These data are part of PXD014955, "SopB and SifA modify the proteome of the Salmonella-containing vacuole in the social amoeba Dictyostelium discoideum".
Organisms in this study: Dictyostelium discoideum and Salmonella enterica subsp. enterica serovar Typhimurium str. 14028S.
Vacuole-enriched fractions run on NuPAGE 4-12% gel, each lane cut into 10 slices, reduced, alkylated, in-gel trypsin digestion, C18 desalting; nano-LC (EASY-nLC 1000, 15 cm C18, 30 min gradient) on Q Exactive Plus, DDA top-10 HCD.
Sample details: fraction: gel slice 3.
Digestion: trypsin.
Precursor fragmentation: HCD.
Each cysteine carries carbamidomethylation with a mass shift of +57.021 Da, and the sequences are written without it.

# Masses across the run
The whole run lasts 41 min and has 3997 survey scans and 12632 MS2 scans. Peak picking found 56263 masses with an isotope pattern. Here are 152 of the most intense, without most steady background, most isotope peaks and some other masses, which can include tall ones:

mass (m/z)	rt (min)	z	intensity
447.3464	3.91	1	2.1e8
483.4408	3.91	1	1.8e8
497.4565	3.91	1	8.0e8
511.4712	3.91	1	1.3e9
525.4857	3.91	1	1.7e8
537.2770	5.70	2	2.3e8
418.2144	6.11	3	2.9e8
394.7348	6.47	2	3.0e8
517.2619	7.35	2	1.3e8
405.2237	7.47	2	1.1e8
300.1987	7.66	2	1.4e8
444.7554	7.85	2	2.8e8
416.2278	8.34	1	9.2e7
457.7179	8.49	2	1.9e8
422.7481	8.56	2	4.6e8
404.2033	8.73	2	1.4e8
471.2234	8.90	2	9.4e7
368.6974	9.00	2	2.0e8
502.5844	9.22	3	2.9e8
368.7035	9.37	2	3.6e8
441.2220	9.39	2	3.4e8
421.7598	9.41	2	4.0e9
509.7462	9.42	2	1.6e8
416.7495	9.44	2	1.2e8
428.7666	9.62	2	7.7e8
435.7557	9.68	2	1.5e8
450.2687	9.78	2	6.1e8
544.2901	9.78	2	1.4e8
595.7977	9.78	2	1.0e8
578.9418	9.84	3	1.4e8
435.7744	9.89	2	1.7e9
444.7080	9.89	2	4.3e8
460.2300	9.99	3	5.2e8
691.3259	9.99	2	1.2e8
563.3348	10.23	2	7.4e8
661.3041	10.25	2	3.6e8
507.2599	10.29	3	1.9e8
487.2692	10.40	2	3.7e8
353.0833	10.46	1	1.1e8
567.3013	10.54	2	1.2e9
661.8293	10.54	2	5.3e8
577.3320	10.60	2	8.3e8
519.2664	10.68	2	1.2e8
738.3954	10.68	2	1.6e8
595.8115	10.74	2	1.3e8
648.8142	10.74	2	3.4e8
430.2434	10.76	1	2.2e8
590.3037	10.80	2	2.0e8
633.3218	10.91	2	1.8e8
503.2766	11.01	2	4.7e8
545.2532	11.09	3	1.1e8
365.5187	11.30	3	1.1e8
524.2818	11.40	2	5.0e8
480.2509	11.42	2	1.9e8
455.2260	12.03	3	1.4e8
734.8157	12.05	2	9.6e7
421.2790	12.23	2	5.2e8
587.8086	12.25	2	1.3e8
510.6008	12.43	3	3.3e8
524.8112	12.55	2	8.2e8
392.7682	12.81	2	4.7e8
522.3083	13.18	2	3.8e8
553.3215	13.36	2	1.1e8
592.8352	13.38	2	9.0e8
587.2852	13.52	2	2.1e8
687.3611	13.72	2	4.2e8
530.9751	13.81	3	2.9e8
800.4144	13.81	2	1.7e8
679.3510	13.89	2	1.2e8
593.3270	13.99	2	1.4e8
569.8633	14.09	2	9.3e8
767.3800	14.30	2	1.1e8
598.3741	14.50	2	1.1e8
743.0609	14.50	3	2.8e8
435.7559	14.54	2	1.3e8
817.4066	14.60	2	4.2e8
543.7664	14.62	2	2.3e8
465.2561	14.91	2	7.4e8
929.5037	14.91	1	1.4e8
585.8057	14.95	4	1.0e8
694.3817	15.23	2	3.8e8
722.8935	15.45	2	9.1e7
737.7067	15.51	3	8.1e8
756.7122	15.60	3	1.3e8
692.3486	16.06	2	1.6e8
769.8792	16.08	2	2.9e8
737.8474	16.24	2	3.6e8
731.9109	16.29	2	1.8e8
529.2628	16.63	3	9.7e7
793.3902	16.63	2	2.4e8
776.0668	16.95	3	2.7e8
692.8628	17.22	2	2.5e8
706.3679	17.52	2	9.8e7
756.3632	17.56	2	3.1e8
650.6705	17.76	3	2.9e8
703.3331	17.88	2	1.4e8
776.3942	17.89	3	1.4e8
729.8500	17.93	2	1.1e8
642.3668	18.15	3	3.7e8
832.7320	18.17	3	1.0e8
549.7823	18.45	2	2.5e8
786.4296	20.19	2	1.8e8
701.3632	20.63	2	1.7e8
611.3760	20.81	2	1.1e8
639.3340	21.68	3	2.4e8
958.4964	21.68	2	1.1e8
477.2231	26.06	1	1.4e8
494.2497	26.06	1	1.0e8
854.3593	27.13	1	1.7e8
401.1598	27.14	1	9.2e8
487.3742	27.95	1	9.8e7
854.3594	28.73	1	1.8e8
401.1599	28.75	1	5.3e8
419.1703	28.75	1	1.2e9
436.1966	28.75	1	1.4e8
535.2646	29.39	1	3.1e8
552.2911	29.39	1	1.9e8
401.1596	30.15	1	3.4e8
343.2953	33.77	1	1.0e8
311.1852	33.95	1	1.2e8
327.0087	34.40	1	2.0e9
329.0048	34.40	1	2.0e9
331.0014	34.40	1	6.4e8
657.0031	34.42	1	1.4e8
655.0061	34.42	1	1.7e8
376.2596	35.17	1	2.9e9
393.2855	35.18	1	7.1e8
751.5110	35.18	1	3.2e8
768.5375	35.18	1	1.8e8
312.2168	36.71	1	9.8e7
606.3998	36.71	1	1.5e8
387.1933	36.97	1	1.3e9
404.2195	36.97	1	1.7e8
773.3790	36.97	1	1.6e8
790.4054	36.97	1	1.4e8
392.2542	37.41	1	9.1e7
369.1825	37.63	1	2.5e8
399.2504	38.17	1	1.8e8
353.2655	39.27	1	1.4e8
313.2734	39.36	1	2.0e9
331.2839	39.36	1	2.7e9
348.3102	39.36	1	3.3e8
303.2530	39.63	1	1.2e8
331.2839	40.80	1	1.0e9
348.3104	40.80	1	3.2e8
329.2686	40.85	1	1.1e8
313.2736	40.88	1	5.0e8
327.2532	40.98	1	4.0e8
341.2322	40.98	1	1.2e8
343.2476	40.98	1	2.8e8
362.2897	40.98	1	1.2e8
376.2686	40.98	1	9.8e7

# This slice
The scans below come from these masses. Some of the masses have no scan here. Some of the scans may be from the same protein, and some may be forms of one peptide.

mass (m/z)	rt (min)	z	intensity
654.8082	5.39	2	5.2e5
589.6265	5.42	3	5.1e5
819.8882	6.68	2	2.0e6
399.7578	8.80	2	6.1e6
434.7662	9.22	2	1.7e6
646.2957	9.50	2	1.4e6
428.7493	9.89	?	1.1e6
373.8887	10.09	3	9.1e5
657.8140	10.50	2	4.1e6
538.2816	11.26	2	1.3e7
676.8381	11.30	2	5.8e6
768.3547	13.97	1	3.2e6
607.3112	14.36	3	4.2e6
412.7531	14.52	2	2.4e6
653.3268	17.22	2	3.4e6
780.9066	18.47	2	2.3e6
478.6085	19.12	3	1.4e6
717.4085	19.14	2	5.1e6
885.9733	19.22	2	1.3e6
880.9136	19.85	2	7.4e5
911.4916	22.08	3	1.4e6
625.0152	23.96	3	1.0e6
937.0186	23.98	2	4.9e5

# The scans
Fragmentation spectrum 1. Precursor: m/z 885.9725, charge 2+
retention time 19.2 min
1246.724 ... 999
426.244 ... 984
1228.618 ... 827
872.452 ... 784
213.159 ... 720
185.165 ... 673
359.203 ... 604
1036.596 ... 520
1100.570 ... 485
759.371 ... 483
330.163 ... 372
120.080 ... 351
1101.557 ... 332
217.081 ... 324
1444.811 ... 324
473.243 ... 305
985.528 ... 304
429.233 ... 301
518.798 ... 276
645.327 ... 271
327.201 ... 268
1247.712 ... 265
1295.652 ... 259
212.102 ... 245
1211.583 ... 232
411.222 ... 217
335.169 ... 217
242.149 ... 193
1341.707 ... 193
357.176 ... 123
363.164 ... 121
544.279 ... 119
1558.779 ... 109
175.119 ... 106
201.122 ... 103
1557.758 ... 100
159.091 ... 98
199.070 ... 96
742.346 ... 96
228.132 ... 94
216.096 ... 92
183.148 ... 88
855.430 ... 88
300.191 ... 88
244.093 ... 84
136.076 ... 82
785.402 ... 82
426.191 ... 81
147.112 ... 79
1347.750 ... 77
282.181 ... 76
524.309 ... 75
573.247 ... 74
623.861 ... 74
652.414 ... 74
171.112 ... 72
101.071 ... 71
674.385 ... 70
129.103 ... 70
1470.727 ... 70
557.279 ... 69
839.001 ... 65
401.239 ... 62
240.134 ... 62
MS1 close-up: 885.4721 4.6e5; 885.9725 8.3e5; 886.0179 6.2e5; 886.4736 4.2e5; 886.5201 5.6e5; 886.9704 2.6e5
Matched peaks:
y1 +R	175.12
y3 +PS	359.20
y4 +N	473.24
y5 +A	544.28
y6 +T	645.33
y7 +N	759.37
y8 +L	872.45
y9 +I	985.53
y10 +D	1100.57
y11 +Q	1228.62
y12 +I	1341.71
y13 +E	1470.73
y14 +S	1557.76
b2 +VL	213.16
b3 +S	300.19
b4 +E	429.23
b7 +IQD	785.40
y7-NH3	742.35
y8-NH3	855.43
y11-NH3	1211.58
b3-H2O	282.18
b4-H2O	411.22
b5-H2O	524.31
a2	185.17
a4	401.24
int. SE-H2O	199.07
int. LS	201.12
int. NP	212.10
int. NT	216.10
int. SE	217.08
int. LN	228.13
int. IQ	242.15
int. QD	244.09
int. LSE	330.16
int. IQD	357.18
immonium Q	101.07
Hits: {"VLSEIQDILNTANPSR via the M+1 peak": "99%"}
From: Poly [ADP-ribose] polymerase (adprt1A, Q54XI2)

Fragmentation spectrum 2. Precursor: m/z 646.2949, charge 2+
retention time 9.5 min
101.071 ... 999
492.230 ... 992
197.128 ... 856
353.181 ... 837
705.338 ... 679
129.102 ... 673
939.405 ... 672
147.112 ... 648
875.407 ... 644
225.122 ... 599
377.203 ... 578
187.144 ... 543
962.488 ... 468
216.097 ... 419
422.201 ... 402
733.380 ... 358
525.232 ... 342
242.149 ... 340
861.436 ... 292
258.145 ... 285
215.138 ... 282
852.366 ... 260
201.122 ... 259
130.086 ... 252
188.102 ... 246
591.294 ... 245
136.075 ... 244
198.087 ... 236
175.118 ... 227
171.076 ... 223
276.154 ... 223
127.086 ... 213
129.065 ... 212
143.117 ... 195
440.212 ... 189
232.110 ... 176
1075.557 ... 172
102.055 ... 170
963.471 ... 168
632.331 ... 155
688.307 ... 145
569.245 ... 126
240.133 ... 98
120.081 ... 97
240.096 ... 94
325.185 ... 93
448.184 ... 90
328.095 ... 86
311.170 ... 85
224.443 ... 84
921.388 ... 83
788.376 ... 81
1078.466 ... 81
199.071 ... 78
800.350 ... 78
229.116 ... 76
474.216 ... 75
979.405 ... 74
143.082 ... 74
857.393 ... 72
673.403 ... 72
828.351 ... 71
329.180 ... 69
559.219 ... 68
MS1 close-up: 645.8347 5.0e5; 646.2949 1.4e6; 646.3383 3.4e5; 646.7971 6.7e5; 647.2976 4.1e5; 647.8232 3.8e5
Matched peaks:
y1 +K	147.11
y2 +E	276.15
y3 +T	377.20
y4 +D	492.23
y5 +V	591.29
y6 +N	705.34
y7 +M[+15.9949]	852.37
y8 +S	939.41
b2 +[-17.0265]-QL	225.12
b3 +Q	353.18
b4 +S	440.21
b7 +M[+15.9949]NV	800.35
y1-H2O	129.10
y1-NH3	130.09
y2-H2O	258.15
y4-H2O	474.22
y6-NH3	688.31
y7-CH4SO	788.38
y8-CH4SO	875.41
y8-H2O	921.39
y9-H2O(2+)	525.23
b4-H2O	422.20
a2	197.13
a3	325.19
int. QS-CO	188.10
int. QS-H2O	198.09
int. QS	216.10
int. LQ	242.15
int. LQS-H2O	311.17
int. LQS	329.18
int. SM[+15.9949]NV	448.18
immonium Q	101.07
immonium E	102.06
Hits: {"[-17.0265]-QLQSM[+15.9949]NVDTEK": "99%"}
From: Poly [ADP-ribose] polymerase (adprt1A, Q54XI2)

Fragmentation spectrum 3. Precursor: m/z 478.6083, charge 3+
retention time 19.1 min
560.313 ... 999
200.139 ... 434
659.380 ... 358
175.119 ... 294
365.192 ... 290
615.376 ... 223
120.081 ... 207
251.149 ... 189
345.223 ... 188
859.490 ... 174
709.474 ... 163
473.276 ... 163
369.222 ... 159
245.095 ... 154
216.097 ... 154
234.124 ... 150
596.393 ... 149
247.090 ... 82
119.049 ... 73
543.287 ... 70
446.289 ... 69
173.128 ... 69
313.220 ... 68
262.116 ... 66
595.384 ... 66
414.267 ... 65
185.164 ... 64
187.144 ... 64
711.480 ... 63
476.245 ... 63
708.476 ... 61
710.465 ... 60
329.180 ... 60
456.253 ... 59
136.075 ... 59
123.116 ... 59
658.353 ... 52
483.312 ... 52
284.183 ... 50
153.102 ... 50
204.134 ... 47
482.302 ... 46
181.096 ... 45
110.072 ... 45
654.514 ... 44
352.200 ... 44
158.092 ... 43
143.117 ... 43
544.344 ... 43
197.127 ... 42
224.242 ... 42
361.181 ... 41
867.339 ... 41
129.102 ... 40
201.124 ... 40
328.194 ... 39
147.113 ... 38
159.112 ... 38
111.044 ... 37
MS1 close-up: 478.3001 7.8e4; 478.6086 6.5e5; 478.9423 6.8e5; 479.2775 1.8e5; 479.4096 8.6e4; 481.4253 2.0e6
Matched peaks:
y1 +R	175.12
y3 +GL	345.22
y4 +Q	473.28
y5 +S	560.31
y6 +V	659.38
y8 +SI	859.49
b3 +LTN	329.18
b4 +F	476.25
y1-NH3	158.09
y3-NH3	328.19
y4-NH3	456.25
y5-NH3	543.29
b2-H2O	197.13
a2	187.14
int. SI-CO	173.13
int. SI	201.12
int. TN	216.10
int. NF-CO	234.12
int. NF	262.12
immonium F	120.08
Hits: {"LTNFVSIVSQGLR": "99%"}
From: Poly [ADP-ribose] polymerase (adprt1A, Q54XI2)

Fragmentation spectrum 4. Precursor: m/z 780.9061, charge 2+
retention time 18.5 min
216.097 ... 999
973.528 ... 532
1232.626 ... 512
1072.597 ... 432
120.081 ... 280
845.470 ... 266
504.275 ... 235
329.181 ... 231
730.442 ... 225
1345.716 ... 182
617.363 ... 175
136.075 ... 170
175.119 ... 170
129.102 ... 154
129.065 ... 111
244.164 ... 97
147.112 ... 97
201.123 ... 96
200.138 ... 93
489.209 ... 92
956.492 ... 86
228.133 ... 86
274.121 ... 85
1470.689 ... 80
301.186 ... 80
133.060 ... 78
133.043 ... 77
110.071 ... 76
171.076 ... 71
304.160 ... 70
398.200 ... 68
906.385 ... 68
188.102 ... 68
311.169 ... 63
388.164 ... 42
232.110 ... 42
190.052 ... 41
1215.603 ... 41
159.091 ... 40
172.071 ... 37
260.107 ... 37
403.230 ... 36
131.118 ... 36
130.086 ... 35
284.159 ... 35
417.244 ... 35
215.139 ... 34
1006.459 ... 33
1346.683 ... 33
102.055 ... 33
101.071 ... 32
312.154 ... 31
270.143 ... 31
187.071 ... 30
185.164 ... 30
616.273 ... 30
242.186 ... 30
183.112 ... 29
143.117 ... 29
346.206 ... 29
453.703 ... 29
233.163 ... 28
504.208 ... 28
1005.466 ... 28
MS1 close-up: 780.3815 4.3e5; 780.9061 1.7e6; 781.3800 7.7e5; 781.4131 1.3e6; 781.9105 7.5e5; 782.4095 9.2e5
Matched peaks:
y1 +R	175.12
y2 +E	304.16
y3 +L	417.24
y4 +S	504.28
y5 +L	617.36
y6 +I	730.44
y7 +D	845.47
y8 +Q	973.53
y9 +V	1072.60
y10 +C	1232.63
y11 +I	1345.72
b2 +TN	216.10
b3 +I	329.18
b4 +C	489.21
y10-NH3	1215.60
b3-H2O	311.17
b3-NH3	312.15
a2	188.10
a3	301.19
int. LS-H2O	183.11
int. NI-CO	200.14
int. LS	201.12
int. NI	228.13
int. CV-CO	232.11
int. CV	260.11
int. IC	274.12
int. NIC	388.16
immonium Q	101.07
immonium E	102.06
immonium C(cam)	133.04
Hits: {"TNICVQDILSLER": "99%"}
From: Poly [ADP-ribose] polymerase (adprt1A, Q54XI2)

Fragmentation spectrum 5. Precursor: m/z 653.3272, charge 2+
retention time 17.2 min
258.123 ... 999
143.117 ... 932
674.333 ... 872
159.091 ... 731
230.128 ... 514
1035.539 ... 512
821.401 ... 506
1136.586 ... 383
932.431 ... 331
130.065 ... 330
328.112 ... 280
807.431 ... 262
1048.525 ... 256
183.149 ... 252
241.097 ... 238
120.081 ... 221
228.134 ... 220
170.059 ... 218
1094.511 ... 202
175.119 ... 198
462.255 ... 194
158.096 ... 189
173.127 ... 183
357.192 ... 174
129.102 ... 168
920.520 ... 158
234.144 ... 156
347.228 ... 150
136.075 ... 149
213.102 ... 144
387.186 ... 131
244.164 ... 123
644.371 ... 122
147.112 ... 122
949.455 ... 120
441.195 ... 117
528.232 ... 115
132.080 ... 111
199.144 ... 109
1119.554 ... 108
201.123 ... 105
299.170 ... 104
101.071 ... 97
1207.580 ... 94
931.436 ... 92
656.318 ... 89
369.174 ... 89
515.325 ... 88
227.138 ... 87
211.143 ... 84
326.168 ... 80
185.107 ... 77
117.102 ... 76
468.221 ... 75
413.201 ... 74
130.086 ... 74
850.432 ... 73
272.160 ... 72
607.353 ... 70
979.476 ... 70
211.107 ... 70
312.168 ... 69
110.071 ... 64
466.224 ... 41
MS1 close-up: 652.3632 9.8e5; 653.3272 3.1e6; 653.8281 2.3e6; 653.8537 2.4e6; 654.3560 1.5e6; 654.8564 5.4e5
Matched peaks:
y1 +K	147.11
y2 +S	234.14
y3 +L	347.23
y4 +D	462.26
y6 +PD	674.33
y7 +F	821.40
y8 +Q	949.46
y9 +V	1048.53
y10 +A	1119.55
b2 +WA	258.12
b3 +V	357.19
y1-H2O	129.10
y1-NH3	130.09
y6-H2O	656.32
y8-NH3	932.43
y8-H2O(2+)	466.22
b4-NH3	468.22
a2	230.13
int. LS-CO	173.13
int. LS	201.12
int. VQ	228.13
int. AVQ	299.17
int. PDD	328.11
int. PDDL	441.20
int. PDDLS	528.23
immonium Q	101.07
immonium F	120.08
immonium W	159.09
Hits: {"WAVQFPDDLSK": "99%"}
From: Poly [ADP-ribose] polymerase (adprt1A, Q54XI2)

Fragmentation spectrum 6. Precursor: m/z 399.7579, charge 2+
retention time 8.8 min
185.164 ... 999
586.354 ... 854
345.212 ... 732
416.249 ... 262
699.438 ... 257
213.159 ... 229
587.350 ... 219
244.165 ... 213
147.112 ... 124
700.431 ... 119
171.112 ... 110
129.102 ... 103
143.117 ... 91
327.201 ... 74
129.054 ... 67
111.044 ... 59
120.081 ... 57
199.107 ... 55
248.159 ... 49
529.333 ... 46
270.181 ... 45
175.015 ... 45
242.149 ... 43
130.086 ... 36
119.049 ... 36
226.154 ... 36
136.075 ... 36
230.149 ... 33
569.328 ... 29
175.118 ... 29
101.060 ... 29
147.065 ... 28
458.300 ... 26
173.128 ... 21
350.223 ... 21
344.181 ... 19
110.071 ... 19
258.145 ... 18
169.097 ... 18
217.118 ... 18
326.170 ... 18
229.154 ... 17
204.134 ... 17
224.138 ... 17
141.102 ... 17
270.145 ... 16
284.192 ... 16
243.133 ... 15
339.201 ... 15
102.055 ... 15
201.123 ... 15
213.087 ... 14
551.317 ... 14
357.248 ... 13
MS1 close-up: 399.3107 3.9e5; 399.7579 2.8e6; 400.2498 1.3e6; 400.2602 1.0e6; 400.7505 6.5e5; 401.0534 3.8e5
Matched peaks:
y1 +K	147.11
y2 +T	248.16
y3 +P	345.21
y4 +A	416.25
y5 +I	529.33
y6 +G	586.35
y7 +L	699.44
y7(2+)	350.22
b2 +VL	213.16
b3 +G	270.18
y1-H2O	129.10
y1-NH3	130.09
y2-H2O	230.15
y3-H2O	327.20
y6-NH3	569.33
a2	185.16
int. AP-CO	141.10
int. LG-CO	143.12
int. AP	169.10
int. LG	171.11
int. PT	199.11
int. GIA	242.15
int. APT	270.15
int. GIAP	339.20
Hits: {"VLGIAPTK": "99%"}
From: Poly [ADP-ribose] polymerase (adprt1A, Q54XI2)

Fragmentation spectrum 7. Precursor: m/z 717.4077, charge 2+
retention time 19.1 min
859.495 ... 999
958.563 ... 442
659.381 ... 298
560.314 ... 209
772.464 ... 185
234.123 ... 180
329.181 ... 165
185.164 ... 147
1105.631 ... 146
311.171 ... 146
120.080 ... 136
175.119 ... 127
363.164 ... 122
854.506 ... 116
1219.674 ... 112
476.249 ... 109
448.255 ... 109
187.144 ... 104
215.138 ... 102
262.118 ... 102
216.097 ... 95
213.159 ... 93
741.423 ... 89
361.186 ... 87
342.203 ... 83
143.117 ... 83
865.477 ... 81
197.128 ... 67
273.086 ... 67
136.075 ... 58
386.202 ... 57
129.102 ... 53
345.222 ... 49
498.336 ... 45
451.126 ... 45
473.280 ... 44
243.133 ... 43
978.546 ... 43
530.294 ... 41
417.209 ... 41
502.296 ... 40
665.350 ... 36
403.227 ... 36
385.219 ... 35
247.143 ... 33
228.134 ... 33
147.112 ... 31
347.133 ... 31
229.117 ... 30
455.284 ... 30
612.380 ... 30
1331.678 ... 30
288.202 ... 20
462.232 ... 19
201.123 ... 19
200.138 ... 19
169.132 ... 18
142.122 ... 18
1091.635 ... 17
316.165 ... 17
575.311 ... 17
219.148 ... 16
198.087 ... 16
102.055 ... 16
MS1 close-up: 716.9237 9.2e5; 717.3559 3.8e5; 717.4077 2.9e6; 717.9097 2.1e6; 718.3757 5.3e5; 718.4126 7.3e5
The same neutral mass as scan 3, in a different charge state and at about the same time. The peaks in common include scan 3's b3, b4, y1, y3, y4, y5, y6 and y8.
Matched peaks:
y1 +R	175.12
y2 +L	288.20
y3 +G	345.22
y4 +Q	473.28
y5 +S	560.31
y6 +V	659.38
y7 +I	772.46
y8 +S	859.50
y9 +V	958.56
y10 +F	1105.63
y11 +N	1219.67
b2 +LT	215.14
b3 +N	329.18
b4 +F	476.25
b5 +V	575.31
b2-H2O	197.13
b3-H2O	311.17
a2	187.14
a4	448.26
int. IV-CO	185.16
int. TN-H2O	198.09
int. SI	201.12
int. IV	213.16
int. TN	216.10
int. FV-CO	219.15
int. NF-CO	234.12
int. FV	247.14
int. NF	262.12
int. NFV	361.19
int. TNF	363.16
int. SQGL	386.20
int. TNFV	462.23
immonium F	120.08
Hits: {"LTNFVSIVSQGLR": "99%"}
From: Poly [ADP-ribose] polymerase (adprt1A, Q54XI2)

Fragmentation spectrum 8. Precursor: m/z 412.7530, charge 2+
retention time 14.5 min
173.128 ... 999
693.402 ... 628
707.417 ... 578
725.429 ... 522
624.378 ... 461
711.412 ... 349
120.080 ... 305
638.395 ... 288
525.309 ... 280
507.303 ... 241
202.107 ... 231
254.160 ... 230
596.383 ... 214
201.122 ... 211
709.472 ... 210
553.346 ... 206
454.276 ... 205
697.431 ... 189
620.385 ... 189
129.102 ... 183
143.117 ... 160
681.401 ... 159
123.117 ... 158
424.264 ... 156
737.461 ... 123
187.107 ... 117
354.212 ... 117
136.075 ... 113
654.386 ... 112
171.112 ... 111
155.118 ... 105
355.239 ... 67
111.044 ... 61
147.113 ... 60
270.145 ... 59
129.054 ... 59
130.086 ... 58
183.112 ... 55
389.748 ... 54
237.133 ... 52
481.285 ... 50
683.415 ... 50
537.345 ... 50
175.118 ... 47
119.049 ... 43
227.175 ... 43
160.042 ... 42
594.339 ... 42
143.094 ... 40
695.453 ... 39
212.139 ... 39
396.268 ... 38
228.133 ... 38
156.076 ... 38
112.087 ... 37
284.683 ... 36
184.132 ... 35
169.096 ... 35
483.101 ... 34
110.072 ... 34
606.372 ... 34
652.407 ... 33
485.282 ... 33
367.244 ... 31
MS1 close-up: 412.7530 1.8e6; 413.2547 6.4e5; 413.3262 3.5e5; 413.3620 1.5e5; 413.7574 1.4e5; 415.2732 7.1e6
Matched peaks: none
Hits: unknown

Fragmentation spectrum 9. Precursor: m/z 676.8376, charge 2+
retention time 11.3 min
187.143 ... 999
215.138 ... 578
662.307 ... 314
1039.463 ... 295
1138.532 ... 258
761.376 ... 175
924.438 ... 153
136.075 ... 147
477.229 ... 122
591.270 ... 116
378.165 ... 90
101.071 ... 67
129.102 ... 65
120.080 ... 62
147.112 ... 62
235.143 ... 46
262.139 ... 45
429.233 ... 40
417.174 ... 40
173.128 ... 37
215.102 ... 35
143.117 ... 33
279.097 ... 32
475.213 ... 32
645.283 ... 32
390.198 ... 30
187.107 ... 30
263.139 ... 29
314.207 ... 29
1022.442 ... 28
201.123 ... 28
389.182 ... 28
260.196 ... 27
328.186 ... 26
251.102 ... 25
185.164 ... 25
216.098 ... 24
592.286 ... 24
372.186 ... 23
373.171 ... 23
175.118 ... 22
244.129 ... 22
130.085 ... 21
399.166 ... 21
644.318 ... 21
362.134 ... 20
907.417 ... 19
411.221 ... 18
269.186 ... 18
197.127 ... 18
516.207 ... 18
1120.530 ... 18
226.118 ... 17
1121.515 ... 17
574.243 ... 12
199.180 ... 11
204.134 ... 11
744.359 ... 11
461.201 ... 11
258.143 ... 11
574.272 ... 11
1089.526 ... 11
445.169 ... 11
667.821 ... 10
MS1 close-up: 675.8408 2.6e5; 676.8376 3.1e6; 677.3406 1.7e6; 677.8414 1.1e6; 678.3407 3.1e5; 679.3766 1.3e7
Matched peaks:
y1 +K	147.11
y2 +D	262.14
y3 +Q	390.20
y4 +S	477.23
y5 +N	591.27
y6 +A	662.31
y7 +V	761.38
y8 +Y	924.44
y9 +D	1039.46
y10 +V	1138.53
b2 +TL	215.14
b3 +V	314.21
b4 +D	429.23
y1-H2O	129.10
y1-NH3	130.09
y2-H2O	244.13
y3-H2O	372.19
y3-NH3	373.17
y5-NH3	574.24
y6-NH3	645.28
y8-NH3	907.42
y9-NH3	1022.44
y10-H2O	1120.53
y10-NH3	1121.52
b2-H2O	197.13
b4-H2O	411.22
a2	187.14
int. VD-CO	187.11
int. VD	215.10
int. SQ	216.10
int. YV-CO	235.14
int. DY-CO	251.10
int. YV	263.14
int. DY	279.10
int. LVD	328.19
int. VDY	378.17
int. NSQD	445.17
immonium Q	101.07
immonium Y	136.08
Hits: {"TLVDYVANSQDK": "99%"}
From: Poly [ADP-ribose] polymerase (adprt1A, Q54XI2)

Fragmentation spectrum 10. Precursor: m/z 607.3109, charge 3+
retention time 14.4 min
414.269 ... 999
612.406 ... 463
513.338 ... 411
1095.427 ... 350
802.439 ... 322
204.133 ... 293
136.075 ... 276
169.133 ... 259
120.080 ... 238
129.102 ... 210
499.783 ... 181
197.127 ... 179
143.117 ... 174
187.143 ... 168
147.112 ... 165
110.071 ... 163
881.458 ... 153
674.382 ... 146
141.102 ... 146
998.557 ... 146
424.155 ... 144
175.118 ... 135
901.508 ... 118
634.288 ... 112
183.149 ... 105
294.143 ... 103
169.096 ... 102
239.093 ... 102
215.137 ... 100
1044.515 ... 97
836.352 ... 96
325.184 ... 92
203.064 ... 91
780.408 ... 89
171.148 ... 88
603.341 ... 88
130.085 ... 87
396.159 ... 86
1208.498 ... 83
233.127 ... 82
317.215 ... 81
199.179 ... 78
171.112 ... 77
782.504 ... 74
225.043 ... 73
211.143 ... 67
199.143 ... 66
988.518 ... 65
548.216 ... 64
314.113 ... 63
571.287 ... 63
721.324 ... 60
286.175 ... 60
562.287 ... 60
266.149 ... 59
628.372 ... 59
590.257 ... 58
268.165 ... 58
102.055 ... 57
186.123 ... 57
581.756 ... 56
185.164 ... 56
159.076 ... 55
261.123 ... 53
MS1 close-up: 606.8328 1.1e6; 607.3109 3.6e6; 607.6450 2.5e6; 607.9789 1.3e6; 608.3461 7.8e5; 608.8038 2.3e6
Matched peaks:
y1 +K	147.11
y2 +G	204.13
y3 +L	317.22
y4 +P	414.27
y5 +V	513.34
y6 +V	612.41
y8 +GL	782.50
b4	424.16
b6 +PL	634.29
b7 +S	721.32
b8 +D	836.35
b11 +SDG	1095.43
b11(2+)	548.22
b12 +L	1208.50
y1-H2O	129.10
y1-NH3	130.09
y2-H2O	186.12
a4	396.16
int. GL-CO	143.12
int. VP-CO	169.13
int. GL	171.11
int. VV-CO	171.15
int. PL-CO	183.15
int. VP	197.13
int. VV	199.14
int. SD	203.06
int. PL	211.14
int. PLG	268.17
immonium H	110.07
Hits: {"DGNHPLSDSDGLVVPLGK": "99%"}
From: Poly [ADP-ribose] polymerase (adprt1A, Q54XI2)

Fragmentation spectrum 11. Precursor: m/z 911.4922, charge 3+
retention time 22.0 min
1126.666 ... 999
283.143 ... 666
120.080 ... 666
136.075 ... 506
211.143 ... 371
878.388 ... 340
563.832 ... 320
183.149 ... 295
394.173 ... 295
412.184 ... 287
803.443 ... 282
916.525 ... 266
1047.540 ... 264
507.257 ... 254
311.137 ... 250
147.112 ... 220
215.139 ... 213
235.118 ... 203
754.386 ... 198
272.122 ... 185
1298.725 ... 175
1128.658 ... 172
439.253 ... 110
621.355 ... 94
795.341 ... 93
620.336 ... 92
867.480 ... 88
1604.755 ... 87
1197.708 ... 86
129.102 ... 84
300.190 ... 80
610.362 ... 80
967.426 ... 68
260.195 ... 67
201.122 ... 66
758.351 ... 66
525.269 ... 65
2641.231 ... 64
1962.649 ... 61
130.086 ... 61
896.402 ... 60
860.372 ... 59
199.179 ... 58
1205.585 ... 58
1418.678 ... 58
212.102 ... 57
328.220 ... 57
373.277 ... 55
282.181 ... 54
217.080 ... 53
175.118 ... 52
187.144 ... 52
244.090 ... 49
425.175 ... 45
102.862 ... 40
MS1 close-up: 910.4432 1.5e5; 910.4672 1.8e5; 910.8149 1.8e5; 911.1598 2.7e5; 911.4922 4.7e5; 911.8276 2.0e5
Matched peaks:
y1 +K	147.11
y2 +I	260.20
y3 +L	373.28
y3(2+)	187.14
y7	803.44
y8 +I	916.53
y10 +PL	1126.67
y10(2+)	563.83
y11 +A	1197.71
y12 +T	1298.73
b2 +FY	311.14
b3 +T	412.18
b4 +L	525.27
b14	1604.76
y1-H2O	129.10
y1-NH3	130.09
b3-H2O	394.17
b4-H2O	507.26
b5-H2O	620.34
a2	283.14
int. IP-CO	183.15
int. TV	201.12
int. IP	211.14
int. TL	215.14
int. DT	217.08
int. PH	235.12
int. APL	282.18
int. TLI	328.22
int. PLID	439.25
immonium F	120.08
immonium Y	136.08
Hits: {"FYTLIPHNFGNQTAPLIDTVDLIK via the M+2 peak": "75%", "FYTLIPHNFGN[+0.9840]QTAPLIDTVDLIK via the M+1 peak": "5%", "FYTLIPHN[+0.9840]FGNQTAPLIDTVDLIK via the M+1 peak": "5%"}
From: Poly [ADP-ribose] polymerase (adprt1A, Q54XI2)

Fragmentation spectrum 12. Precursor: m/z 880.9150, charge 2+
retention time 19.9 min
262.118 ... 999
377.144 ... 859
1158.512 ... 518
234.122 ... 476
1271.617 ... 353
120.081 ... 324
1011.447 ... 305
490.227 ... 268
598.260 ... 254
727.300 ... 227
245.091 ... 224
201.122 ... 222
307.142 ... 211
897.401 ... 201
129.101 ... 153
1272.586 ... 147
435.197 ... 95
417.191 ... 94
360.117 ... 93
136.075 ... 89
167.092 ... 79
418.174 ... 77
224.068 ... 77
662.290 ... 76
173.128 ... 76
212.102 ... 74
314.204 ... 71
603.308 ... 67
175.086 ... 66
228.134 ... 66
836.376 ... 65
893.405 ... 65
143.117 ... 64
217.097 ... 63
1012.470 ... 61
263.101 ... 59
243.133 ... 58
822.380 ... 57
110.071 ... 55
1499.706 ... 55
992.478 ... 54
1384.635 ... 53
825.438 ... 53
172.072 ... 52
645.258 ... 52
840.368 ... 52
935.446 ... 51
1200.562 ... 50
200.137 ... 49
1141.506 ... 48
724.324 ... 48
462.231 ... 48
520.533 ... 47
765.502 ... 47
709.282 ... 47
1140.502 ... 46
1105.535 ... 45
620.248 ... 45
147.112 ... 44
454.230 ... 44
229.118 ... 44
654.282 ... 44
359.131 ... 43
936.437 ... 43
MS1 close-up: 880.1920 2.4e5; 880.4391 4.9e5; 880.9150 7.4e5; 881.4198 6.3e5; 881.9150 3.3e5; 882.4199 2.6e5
Matched peaks:
y1 +K	147.11
y2 +C	307.14
y3 +Q	435.20
y4 +Y	598.26
y5 +E	727.30
y7 +GI	897.40
y8 +N	1011.45
y9 +F	1158.51
y12 +DIL	1499.71
b2 +NF	262.12
b3 +D	377.14
b4 +I	490.23
b5 +L	603.31
y1-H2O	129.10
y3-H2O	417.19
y3-NH3	418.17
y5-H2O	709.28
y6-H2O	822.38
y9-H2O	1140.50
b2-NH3	245.09
b3-H2O	359.13
b3-NH3	360.12
a2	234.12
a4	462.23
int. NG	172.07
int. DI-CO	201.12
int. DI	229.12
int. IE	243.13
int. FD	263.10
immonium F	120.08
immonium Y	136.08
y9-H2O iso1	1141.51
Hits: {"NFDILFNGIEYQCK": "99%"}
From: Poly [ADP-ribose] polymerase (adprt1A, Q54XI2)

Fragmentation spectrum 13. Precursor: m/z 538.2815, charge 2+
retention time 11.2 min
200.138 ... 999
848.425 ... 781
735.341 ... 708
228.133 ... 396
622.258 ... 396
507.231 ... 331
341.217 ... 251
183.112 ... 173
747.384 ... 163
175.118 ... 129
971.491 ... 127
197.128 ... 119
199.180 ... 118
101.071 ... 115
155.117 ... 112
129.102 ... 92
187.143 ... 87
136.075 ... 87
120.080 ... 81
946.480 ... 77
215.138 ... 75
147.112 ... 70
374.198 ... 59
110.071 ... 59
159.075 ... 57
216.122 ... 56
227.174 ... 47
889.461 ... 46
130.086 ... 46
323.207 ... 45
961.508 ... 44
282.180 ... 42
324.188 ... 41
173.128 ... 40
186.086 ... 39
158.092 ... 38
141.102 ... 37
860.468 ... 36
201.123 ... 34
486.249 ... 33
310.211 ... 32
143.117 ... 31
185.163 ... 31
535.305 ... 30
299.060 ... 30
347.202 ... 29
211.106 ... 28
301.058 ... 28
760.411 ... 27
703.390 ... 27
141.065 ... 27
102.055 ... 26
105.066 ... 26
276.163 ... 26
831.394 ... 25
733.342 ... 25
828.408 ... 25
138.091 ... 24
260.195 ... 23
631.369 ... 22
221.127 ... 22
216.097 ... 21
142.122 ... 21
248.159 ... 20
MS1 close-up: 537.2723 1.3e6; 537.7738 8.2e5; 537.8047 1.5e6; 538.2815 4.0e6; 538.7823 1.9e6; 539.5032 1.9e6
Matched peaks:
y1 +R	175.12
y2 +T	276.16
y3 +A	347.20
y4 +C	507.23
y5 +D	622.26
y6 +L	735.34
y7 +L	848.43
y8 +L	961.51
b2 +NL	228.13
b3 +L	341.22
y1-NH3	158.09
y7-NH3	831.39
b2-NH3	211.11
b3-H2O	323.21
b3-NH3	324.19
a2	200.14
int. LL-CO	199.18
int. LL	227.17
Hits: {"NLLLDCATR": "99%"}
From: Poly [ADP-ribose] polymerase (adprt1A, Q54XI2)

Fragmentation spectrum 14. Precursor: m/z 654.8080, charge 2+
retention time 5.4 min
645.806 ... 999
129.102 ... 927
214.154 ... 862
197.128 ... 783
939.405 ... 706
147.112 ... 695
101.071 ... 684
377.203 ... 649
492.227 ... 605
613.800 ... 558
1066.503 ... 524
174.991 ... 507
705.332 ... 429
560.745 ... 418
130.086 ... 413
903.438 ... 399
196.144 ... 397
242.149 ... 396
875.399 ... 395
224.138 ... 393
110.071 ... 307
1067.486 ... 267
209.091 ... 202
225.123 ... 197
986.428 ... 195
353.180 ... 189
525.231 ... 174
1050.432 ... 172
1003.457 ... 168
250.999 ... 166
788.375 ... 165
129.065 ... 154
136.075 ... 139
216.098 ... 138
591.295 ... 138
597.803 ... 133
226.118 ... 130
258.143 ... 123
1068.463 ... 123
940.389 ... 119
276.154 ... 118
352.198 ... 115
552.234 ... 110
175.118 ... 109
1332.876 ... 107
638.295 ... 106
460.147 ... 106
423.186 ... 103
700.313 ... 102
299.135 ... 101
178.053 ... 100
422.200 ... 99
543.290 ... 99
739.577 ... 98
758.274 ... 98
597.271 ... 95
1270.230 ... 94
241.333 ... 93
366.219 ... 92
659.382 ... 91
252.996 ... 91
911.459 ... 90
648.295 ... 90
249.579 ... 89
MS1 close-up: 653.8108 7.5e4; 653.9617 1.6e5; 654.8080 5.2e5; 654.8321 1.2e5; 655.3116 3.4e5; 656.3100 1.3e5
Compared with scan 2, the neutral mass is about 17.03 Da heavier. Recurring here: that scan's y1, y2, y3, y4, y5, y6 and y8. Moved by the same mass: scan 2's b2 to 242.15.
Matched peaks:
y1 +K	147.11
y2 +E	276.15
y3 +T	377.20
y4 +D	492.23
y5 +V	591.30
y6 +N	705.33
y8 +SM[+15.9949]	939.41
b2 +QL	242.15
y1-H2O	129.10
y1-NH3	130.09
y2-H2O	258.14
y7-CH4SO	788.38
y9-NH3	1050.43
y9-H2O(2+)	525.23
b2-H2O	224.14
b2-NH3	225.12
b3-H2O	352.20
b6-H2O	700.31
a1	101.07
a2	214.15
prec-H2O(2+)	645.81
int. QS	216.10
Hits: {"QLQSM[+15.9949]NVDTEK": "99%"}
From: Poly [ADP-ribose] polymerase (adprt1A, Q54XI2)

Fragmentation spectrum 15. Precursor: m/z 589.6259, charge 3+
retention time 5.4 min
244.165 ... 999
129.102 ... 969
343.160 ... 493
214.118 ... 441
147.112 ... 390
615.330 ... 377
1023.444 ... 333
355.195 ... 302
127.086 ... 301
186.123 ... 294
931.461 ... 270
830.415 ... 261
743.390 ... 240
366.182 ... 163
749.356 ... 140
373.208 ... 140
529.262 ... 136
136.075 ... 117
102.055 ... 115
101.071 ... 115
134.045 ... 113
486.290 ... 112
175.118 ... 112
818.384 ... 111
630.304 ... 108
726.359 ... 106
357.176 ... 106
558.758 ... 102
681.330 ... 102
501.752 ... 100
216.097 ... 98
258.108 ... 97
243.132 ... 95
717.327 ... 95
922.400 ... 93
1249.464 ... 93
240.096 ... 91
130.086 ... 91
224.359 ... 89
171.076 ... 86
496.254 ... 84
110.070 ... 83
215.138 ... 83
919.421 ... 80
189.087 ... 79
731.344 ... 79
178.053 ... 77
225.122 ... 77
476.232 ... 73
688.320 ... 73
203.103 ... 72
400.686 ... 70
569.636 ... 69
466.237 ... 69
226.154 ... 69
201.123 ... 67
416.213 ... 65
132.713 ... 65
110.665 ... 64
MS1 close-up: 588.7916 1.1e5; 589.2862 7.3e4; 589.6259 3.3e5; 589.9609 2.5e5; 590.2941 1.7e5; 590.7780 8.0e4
Matched peaks:
y1 +K	147.11
y2 +P	244.17
y3 +E	373.21
y4 +I	486.29
y5 +E	615.33
y6 +Q	743.39
y7 +S	830.42
y8 +T	931.46
y8(2+)	466.24
b7	749.36
y1-H2O	129.10
y1-NH3	130.09
y2-H2O	226.15
y3-H2O	355.20
y6-NH3	726.36
b5-H2O	529.26
b6-H2O	630.30
b7-H2O	731.34
b7-H2O(2+)	366.18
b8-H2O	818.38
b9-H2O	919.42
int. TS-H2O	171.08
int. TS	189.09
int. TT	203.10
int. EI-CO	215.14
int. SQ	216.10
int. EI-H2O	225.12
int. QE-H2O	240.10
int. EI	243.13
int. QE	258.11
immonium Q	101.07
immonium E	102.06
Hits: {"KSETTTTSTSQEIEPK": "99%"}
From: Poly [ADP-ribose] polymerase (adprt1A, Q54XI2)

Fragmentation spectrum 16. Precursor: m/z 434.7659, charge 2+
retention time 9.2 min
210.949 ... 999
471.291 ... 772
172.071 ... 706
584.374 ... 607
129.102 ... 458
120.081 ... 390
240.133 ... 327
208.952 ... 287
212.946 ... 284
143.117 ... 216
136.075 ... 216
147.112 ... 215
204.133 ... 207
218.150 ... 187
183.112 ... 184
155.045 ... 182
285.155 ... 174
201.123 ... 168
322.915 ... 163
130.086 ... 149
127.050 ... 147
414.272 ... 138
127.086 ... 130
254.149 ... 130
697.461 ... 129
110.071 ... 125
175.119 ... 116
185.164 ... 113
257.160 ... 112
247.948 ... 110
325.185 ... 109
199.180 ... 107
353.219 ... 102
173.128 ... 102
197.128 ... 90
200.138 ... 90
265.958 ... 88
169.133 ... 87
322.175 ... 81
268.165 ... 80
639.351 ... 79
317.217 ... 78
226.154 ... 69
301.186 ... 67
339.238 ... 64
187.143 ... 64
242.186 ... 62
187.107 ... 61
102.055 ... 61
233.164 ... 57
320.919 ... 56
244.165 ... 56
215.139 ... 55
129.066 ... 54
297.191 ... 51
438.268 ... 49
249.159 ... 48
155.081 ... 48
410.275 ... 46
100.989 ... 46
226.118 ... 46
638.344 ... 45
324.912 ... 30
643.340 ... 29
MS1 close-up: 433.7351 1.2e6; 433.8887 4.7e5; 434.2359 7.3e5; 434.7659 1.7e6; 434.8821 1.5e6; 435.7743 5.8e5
Matched peaks:
y1 +K	147.11
y2 +A	218.15
y3 +V	317.22
y4 +P	414.27
y5 +G	471.29
y6 +L	584.37
y7 +I	697.46
b2 +GN	172.07
b3 +I	285.16
y1-H2O	129.10
y1-NH3	130.09
y2-H2O	200.14
y2-NH3	201.12
b2-NH3	155.05
a3	257.16
int. GPV	254.15
int. LGP	268.17
int. GPVA	325.19
Hits: {"GNILGPVAK": "99%"}
From: Large ribosomal subunit protein uL14 (rpl23, Q54G86)

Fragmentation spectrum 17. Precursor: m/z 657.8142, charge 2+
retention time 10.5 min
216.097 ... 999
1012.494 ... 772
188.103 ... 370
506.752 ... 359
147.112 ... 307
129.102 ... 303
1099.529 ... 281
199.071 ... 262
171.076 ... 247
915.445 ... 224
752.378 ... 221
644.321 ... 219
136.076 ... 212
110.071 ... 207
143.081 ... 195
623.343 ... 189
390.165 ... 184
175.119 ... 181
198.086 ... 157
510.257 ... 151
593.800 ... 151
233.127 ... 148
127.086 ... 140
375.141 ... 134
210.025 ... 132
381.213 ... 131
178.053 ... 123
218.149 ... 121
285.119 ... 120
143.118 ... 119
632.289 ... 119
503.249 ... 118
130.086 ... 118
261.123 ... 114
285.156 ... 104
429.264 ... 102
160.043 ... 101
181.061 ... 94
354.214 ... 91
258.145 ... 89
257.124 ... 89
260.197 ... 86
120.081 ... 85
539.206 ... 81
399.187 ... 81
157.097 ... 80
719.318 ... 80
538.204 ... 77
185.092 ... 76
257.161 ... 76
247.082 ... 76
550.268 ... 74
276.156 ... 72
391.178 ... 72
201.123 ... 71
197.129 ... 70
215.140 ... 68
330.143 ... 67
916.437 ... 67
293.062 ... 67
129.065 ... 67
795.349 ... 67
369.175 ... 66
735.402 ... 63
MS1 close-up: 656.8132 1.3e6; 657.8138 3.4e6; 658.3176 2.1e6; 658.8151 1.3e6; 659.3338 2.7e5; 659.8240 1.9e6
Matched peaks:
y1 +K	147.11
y2 +A	218.15
y3 +Y	381.21
y4 +E	510.26
y5 +I	623.34
y6 +E	752.38
y7 +Y	915.45
y8 +P	1012.49
y8(2+)	506.75
y9 +S	1099.53
y9(2+)	550.27
b2 +NT	216.10
y1-H2O	129.10
y1-NH3	130.09
y2-NH3	201.12
b2-H2O	198.09
b2-NH3	199.07
b3-H2O	285.12
a2	188.10
int. SP-CO	157.10
int. SP	185.09
int. PY-CO	233.13
int. PY	261.12
int. PYE	390.17
int. PYEI	503.25
int. PYEIE	632.29
int. PYEIEY	795.35
immonium Y	136.08
Hits: {"NTSPYEIEYAK": "99%"}
From: Poly [ADP-ribose] polymerase (adprt1A, Q54XI2)

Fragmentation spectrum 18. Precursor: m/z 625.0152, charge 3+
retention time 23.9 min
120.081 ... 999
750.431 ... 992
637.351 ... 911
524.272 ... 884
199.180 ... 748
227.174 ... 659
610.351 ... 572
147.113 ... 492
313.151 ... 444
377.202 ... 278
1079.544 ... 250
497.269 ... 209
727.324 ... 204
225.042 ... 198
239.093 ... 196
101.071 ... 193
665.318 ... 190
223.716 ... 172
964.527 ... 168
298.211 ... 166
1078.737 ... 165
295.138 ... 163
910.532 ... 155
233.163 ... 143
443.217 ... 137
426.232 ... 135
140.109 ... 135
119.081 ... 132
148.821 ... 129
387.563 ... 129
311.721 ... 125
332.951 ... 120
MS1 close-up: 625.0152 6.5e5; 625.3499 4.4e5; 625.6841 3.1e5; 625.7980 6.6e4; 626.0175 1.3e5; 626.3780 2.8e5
Matched peaks:
y1 +K	147.11
y3 +TE	377.20
y4 +F	524.27
y5 +L	637.35
y6 +L	750.43
y8 +DV	964.53
y9 +D	1079.54
b2 +II	227.17
b3 +A	298.21
b6 +PSQ	610.35
a2	199.18
int. PSQ-H2O	295.14
int. PSQ	313.15
int. PSQL	426.23
int. PSQLA	497.27
immonium Q	101.07
immonium F	120.08
Hits: {"IIAPSQLADDVLLFTEK": "99%"}
From: Poly [ADP-ribose] polymerase (adprt1A, Q54XI2)

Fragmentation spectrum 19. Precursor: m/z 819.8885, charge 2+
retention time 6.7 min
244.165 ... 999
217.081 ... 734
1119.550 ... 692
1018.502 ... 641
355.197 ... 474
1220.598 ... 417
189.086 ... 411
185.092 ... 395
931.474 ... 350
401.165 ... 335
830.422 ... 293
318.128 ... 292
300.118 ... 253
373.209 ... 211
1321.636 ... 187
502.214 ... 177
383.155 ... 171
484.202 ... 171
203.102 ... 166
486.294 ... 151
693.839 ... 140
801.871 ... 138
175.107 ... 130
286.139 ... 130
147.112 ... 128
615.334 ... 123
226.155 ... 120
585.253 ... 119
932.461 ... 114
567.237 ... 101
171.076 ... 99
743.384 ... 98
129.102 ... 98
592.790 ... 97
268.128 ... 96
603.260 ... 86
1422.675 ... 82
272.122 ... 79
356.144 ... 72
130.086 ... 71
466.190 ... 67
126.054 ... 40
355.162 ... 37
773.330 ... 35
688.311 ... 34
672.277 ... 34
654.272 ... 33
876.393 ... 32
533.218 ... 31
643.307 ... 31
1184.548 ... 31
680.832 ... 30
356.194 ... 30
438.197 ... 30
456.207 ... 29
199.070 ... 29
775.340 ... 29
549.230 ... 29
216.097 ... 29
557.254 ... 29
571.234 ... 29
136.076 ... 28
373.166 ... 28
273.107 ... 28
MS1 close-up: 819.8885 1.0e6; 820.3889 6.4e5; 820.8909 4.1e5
Against scan 15, the neutral mass is about 128.09 Da lighter. Shared peaks include that scan's y1, y2, y3, y4, y5, y6, y7 and y8.
Matched peaks:
y1 +K	147.11
y2 +P	244.17
y3 +E	373.21
y4 +I	486.29
y5 +E	615.33
y6 +Q	743.38
y7 +S	830.42
y8 +T	931.47
y9 +S	1018.50
y10 +T	1119.55
y11 +T	1220.60
y12 +T	1321.64
y13 +T	1422.68
b2 +SE	217.08
b3 +T	318.13
y1-H2O	129.10
y1-NH3	130.09
y2-H2O	226.16
y3-H2O	355.20
b2-H2O	199.07
b3-H2O	300.12
b4-H2O	401.17
b5-H2O	502.21
b6-H2O	603.26
a2	189.09
int. TT-CO	175.11
int. TT-H2O	185.09
int. TT	203.10
int. SQ	216.10
Hits: {"SETTTTSTSQEIEPK": "99%"}
From: Poly [ADP-ribose] polymerase (adprt1A, Q54XI2)

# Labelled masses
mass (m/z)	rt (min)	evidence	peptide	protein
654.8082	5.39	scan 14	QLQSM[+15.9949]NVDTEK	adprt1A
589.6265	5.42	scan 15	KSETTTTSTSQEIEPK	adprt1A
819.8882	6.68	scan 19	SETTTTSTSQEIEPK	adprt1A
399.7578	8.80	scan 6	VLGIAPTK	adprt1A
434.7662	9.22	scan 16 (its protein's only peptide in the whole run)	GNILGPVAK	rpl23 (rests on one peptide)
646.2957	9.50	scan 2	[-17.0265]-QLQSM[+15.9949]NVDTEK	adprt1A
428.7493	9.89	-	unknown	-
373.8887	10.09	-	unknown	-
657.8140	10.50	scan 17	NTSPYEIEYAK	adprt1A
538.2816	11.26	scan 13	NLLLDCATR	adprt1A
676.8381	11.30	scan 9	TLVDYVANSQDK	adprt1A
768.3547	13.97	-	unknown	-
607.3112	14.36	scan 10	DGNHPLSDSDGLVVPLGK	adprt1A
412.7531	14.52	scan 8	unknown	-
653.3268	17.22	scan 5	WAVQFPDDLSK	adprt1A
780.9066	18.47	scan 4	TNICVQDILSLER	adprt1A
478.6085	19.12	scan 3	LTNFVSIVSQGLR	adprt1A
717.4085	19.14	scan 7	LTNFVSIVSQGLR	adprt1A
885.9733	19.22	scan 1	VLSEIQDILNTANPSR via the M+1 peak	adprt1A
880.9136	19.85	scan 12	NFDILFNGIEYQCK	adprt1A
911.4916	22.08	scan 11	FYTLIPHNFGNQTAPLIDTVDLIK via the M+2 peak (uncertain)	adprt1A
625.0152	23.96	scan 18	IIAPSQLADDVLLFTEK	adprt1A
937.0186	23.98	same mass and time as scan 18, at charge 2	IIAPSQLADDVLLFTEK	adprt1A

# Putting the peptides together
- Scans 1, 2, 3, 4, 5, 6, 7, 9, 10, 11, 12, 13, 14, 15, 17, 18 and 19: 15 peptides of Poly [ADP-ribose] polymerase (adprt1A, Q54XI2). These scans cover residues 5-15, 164-177, 196-206, 294-301, 377-393, 574-589, 613-623, 640-688, 741-752, 756-768, 793-805 and 886-903 of its 938 residues.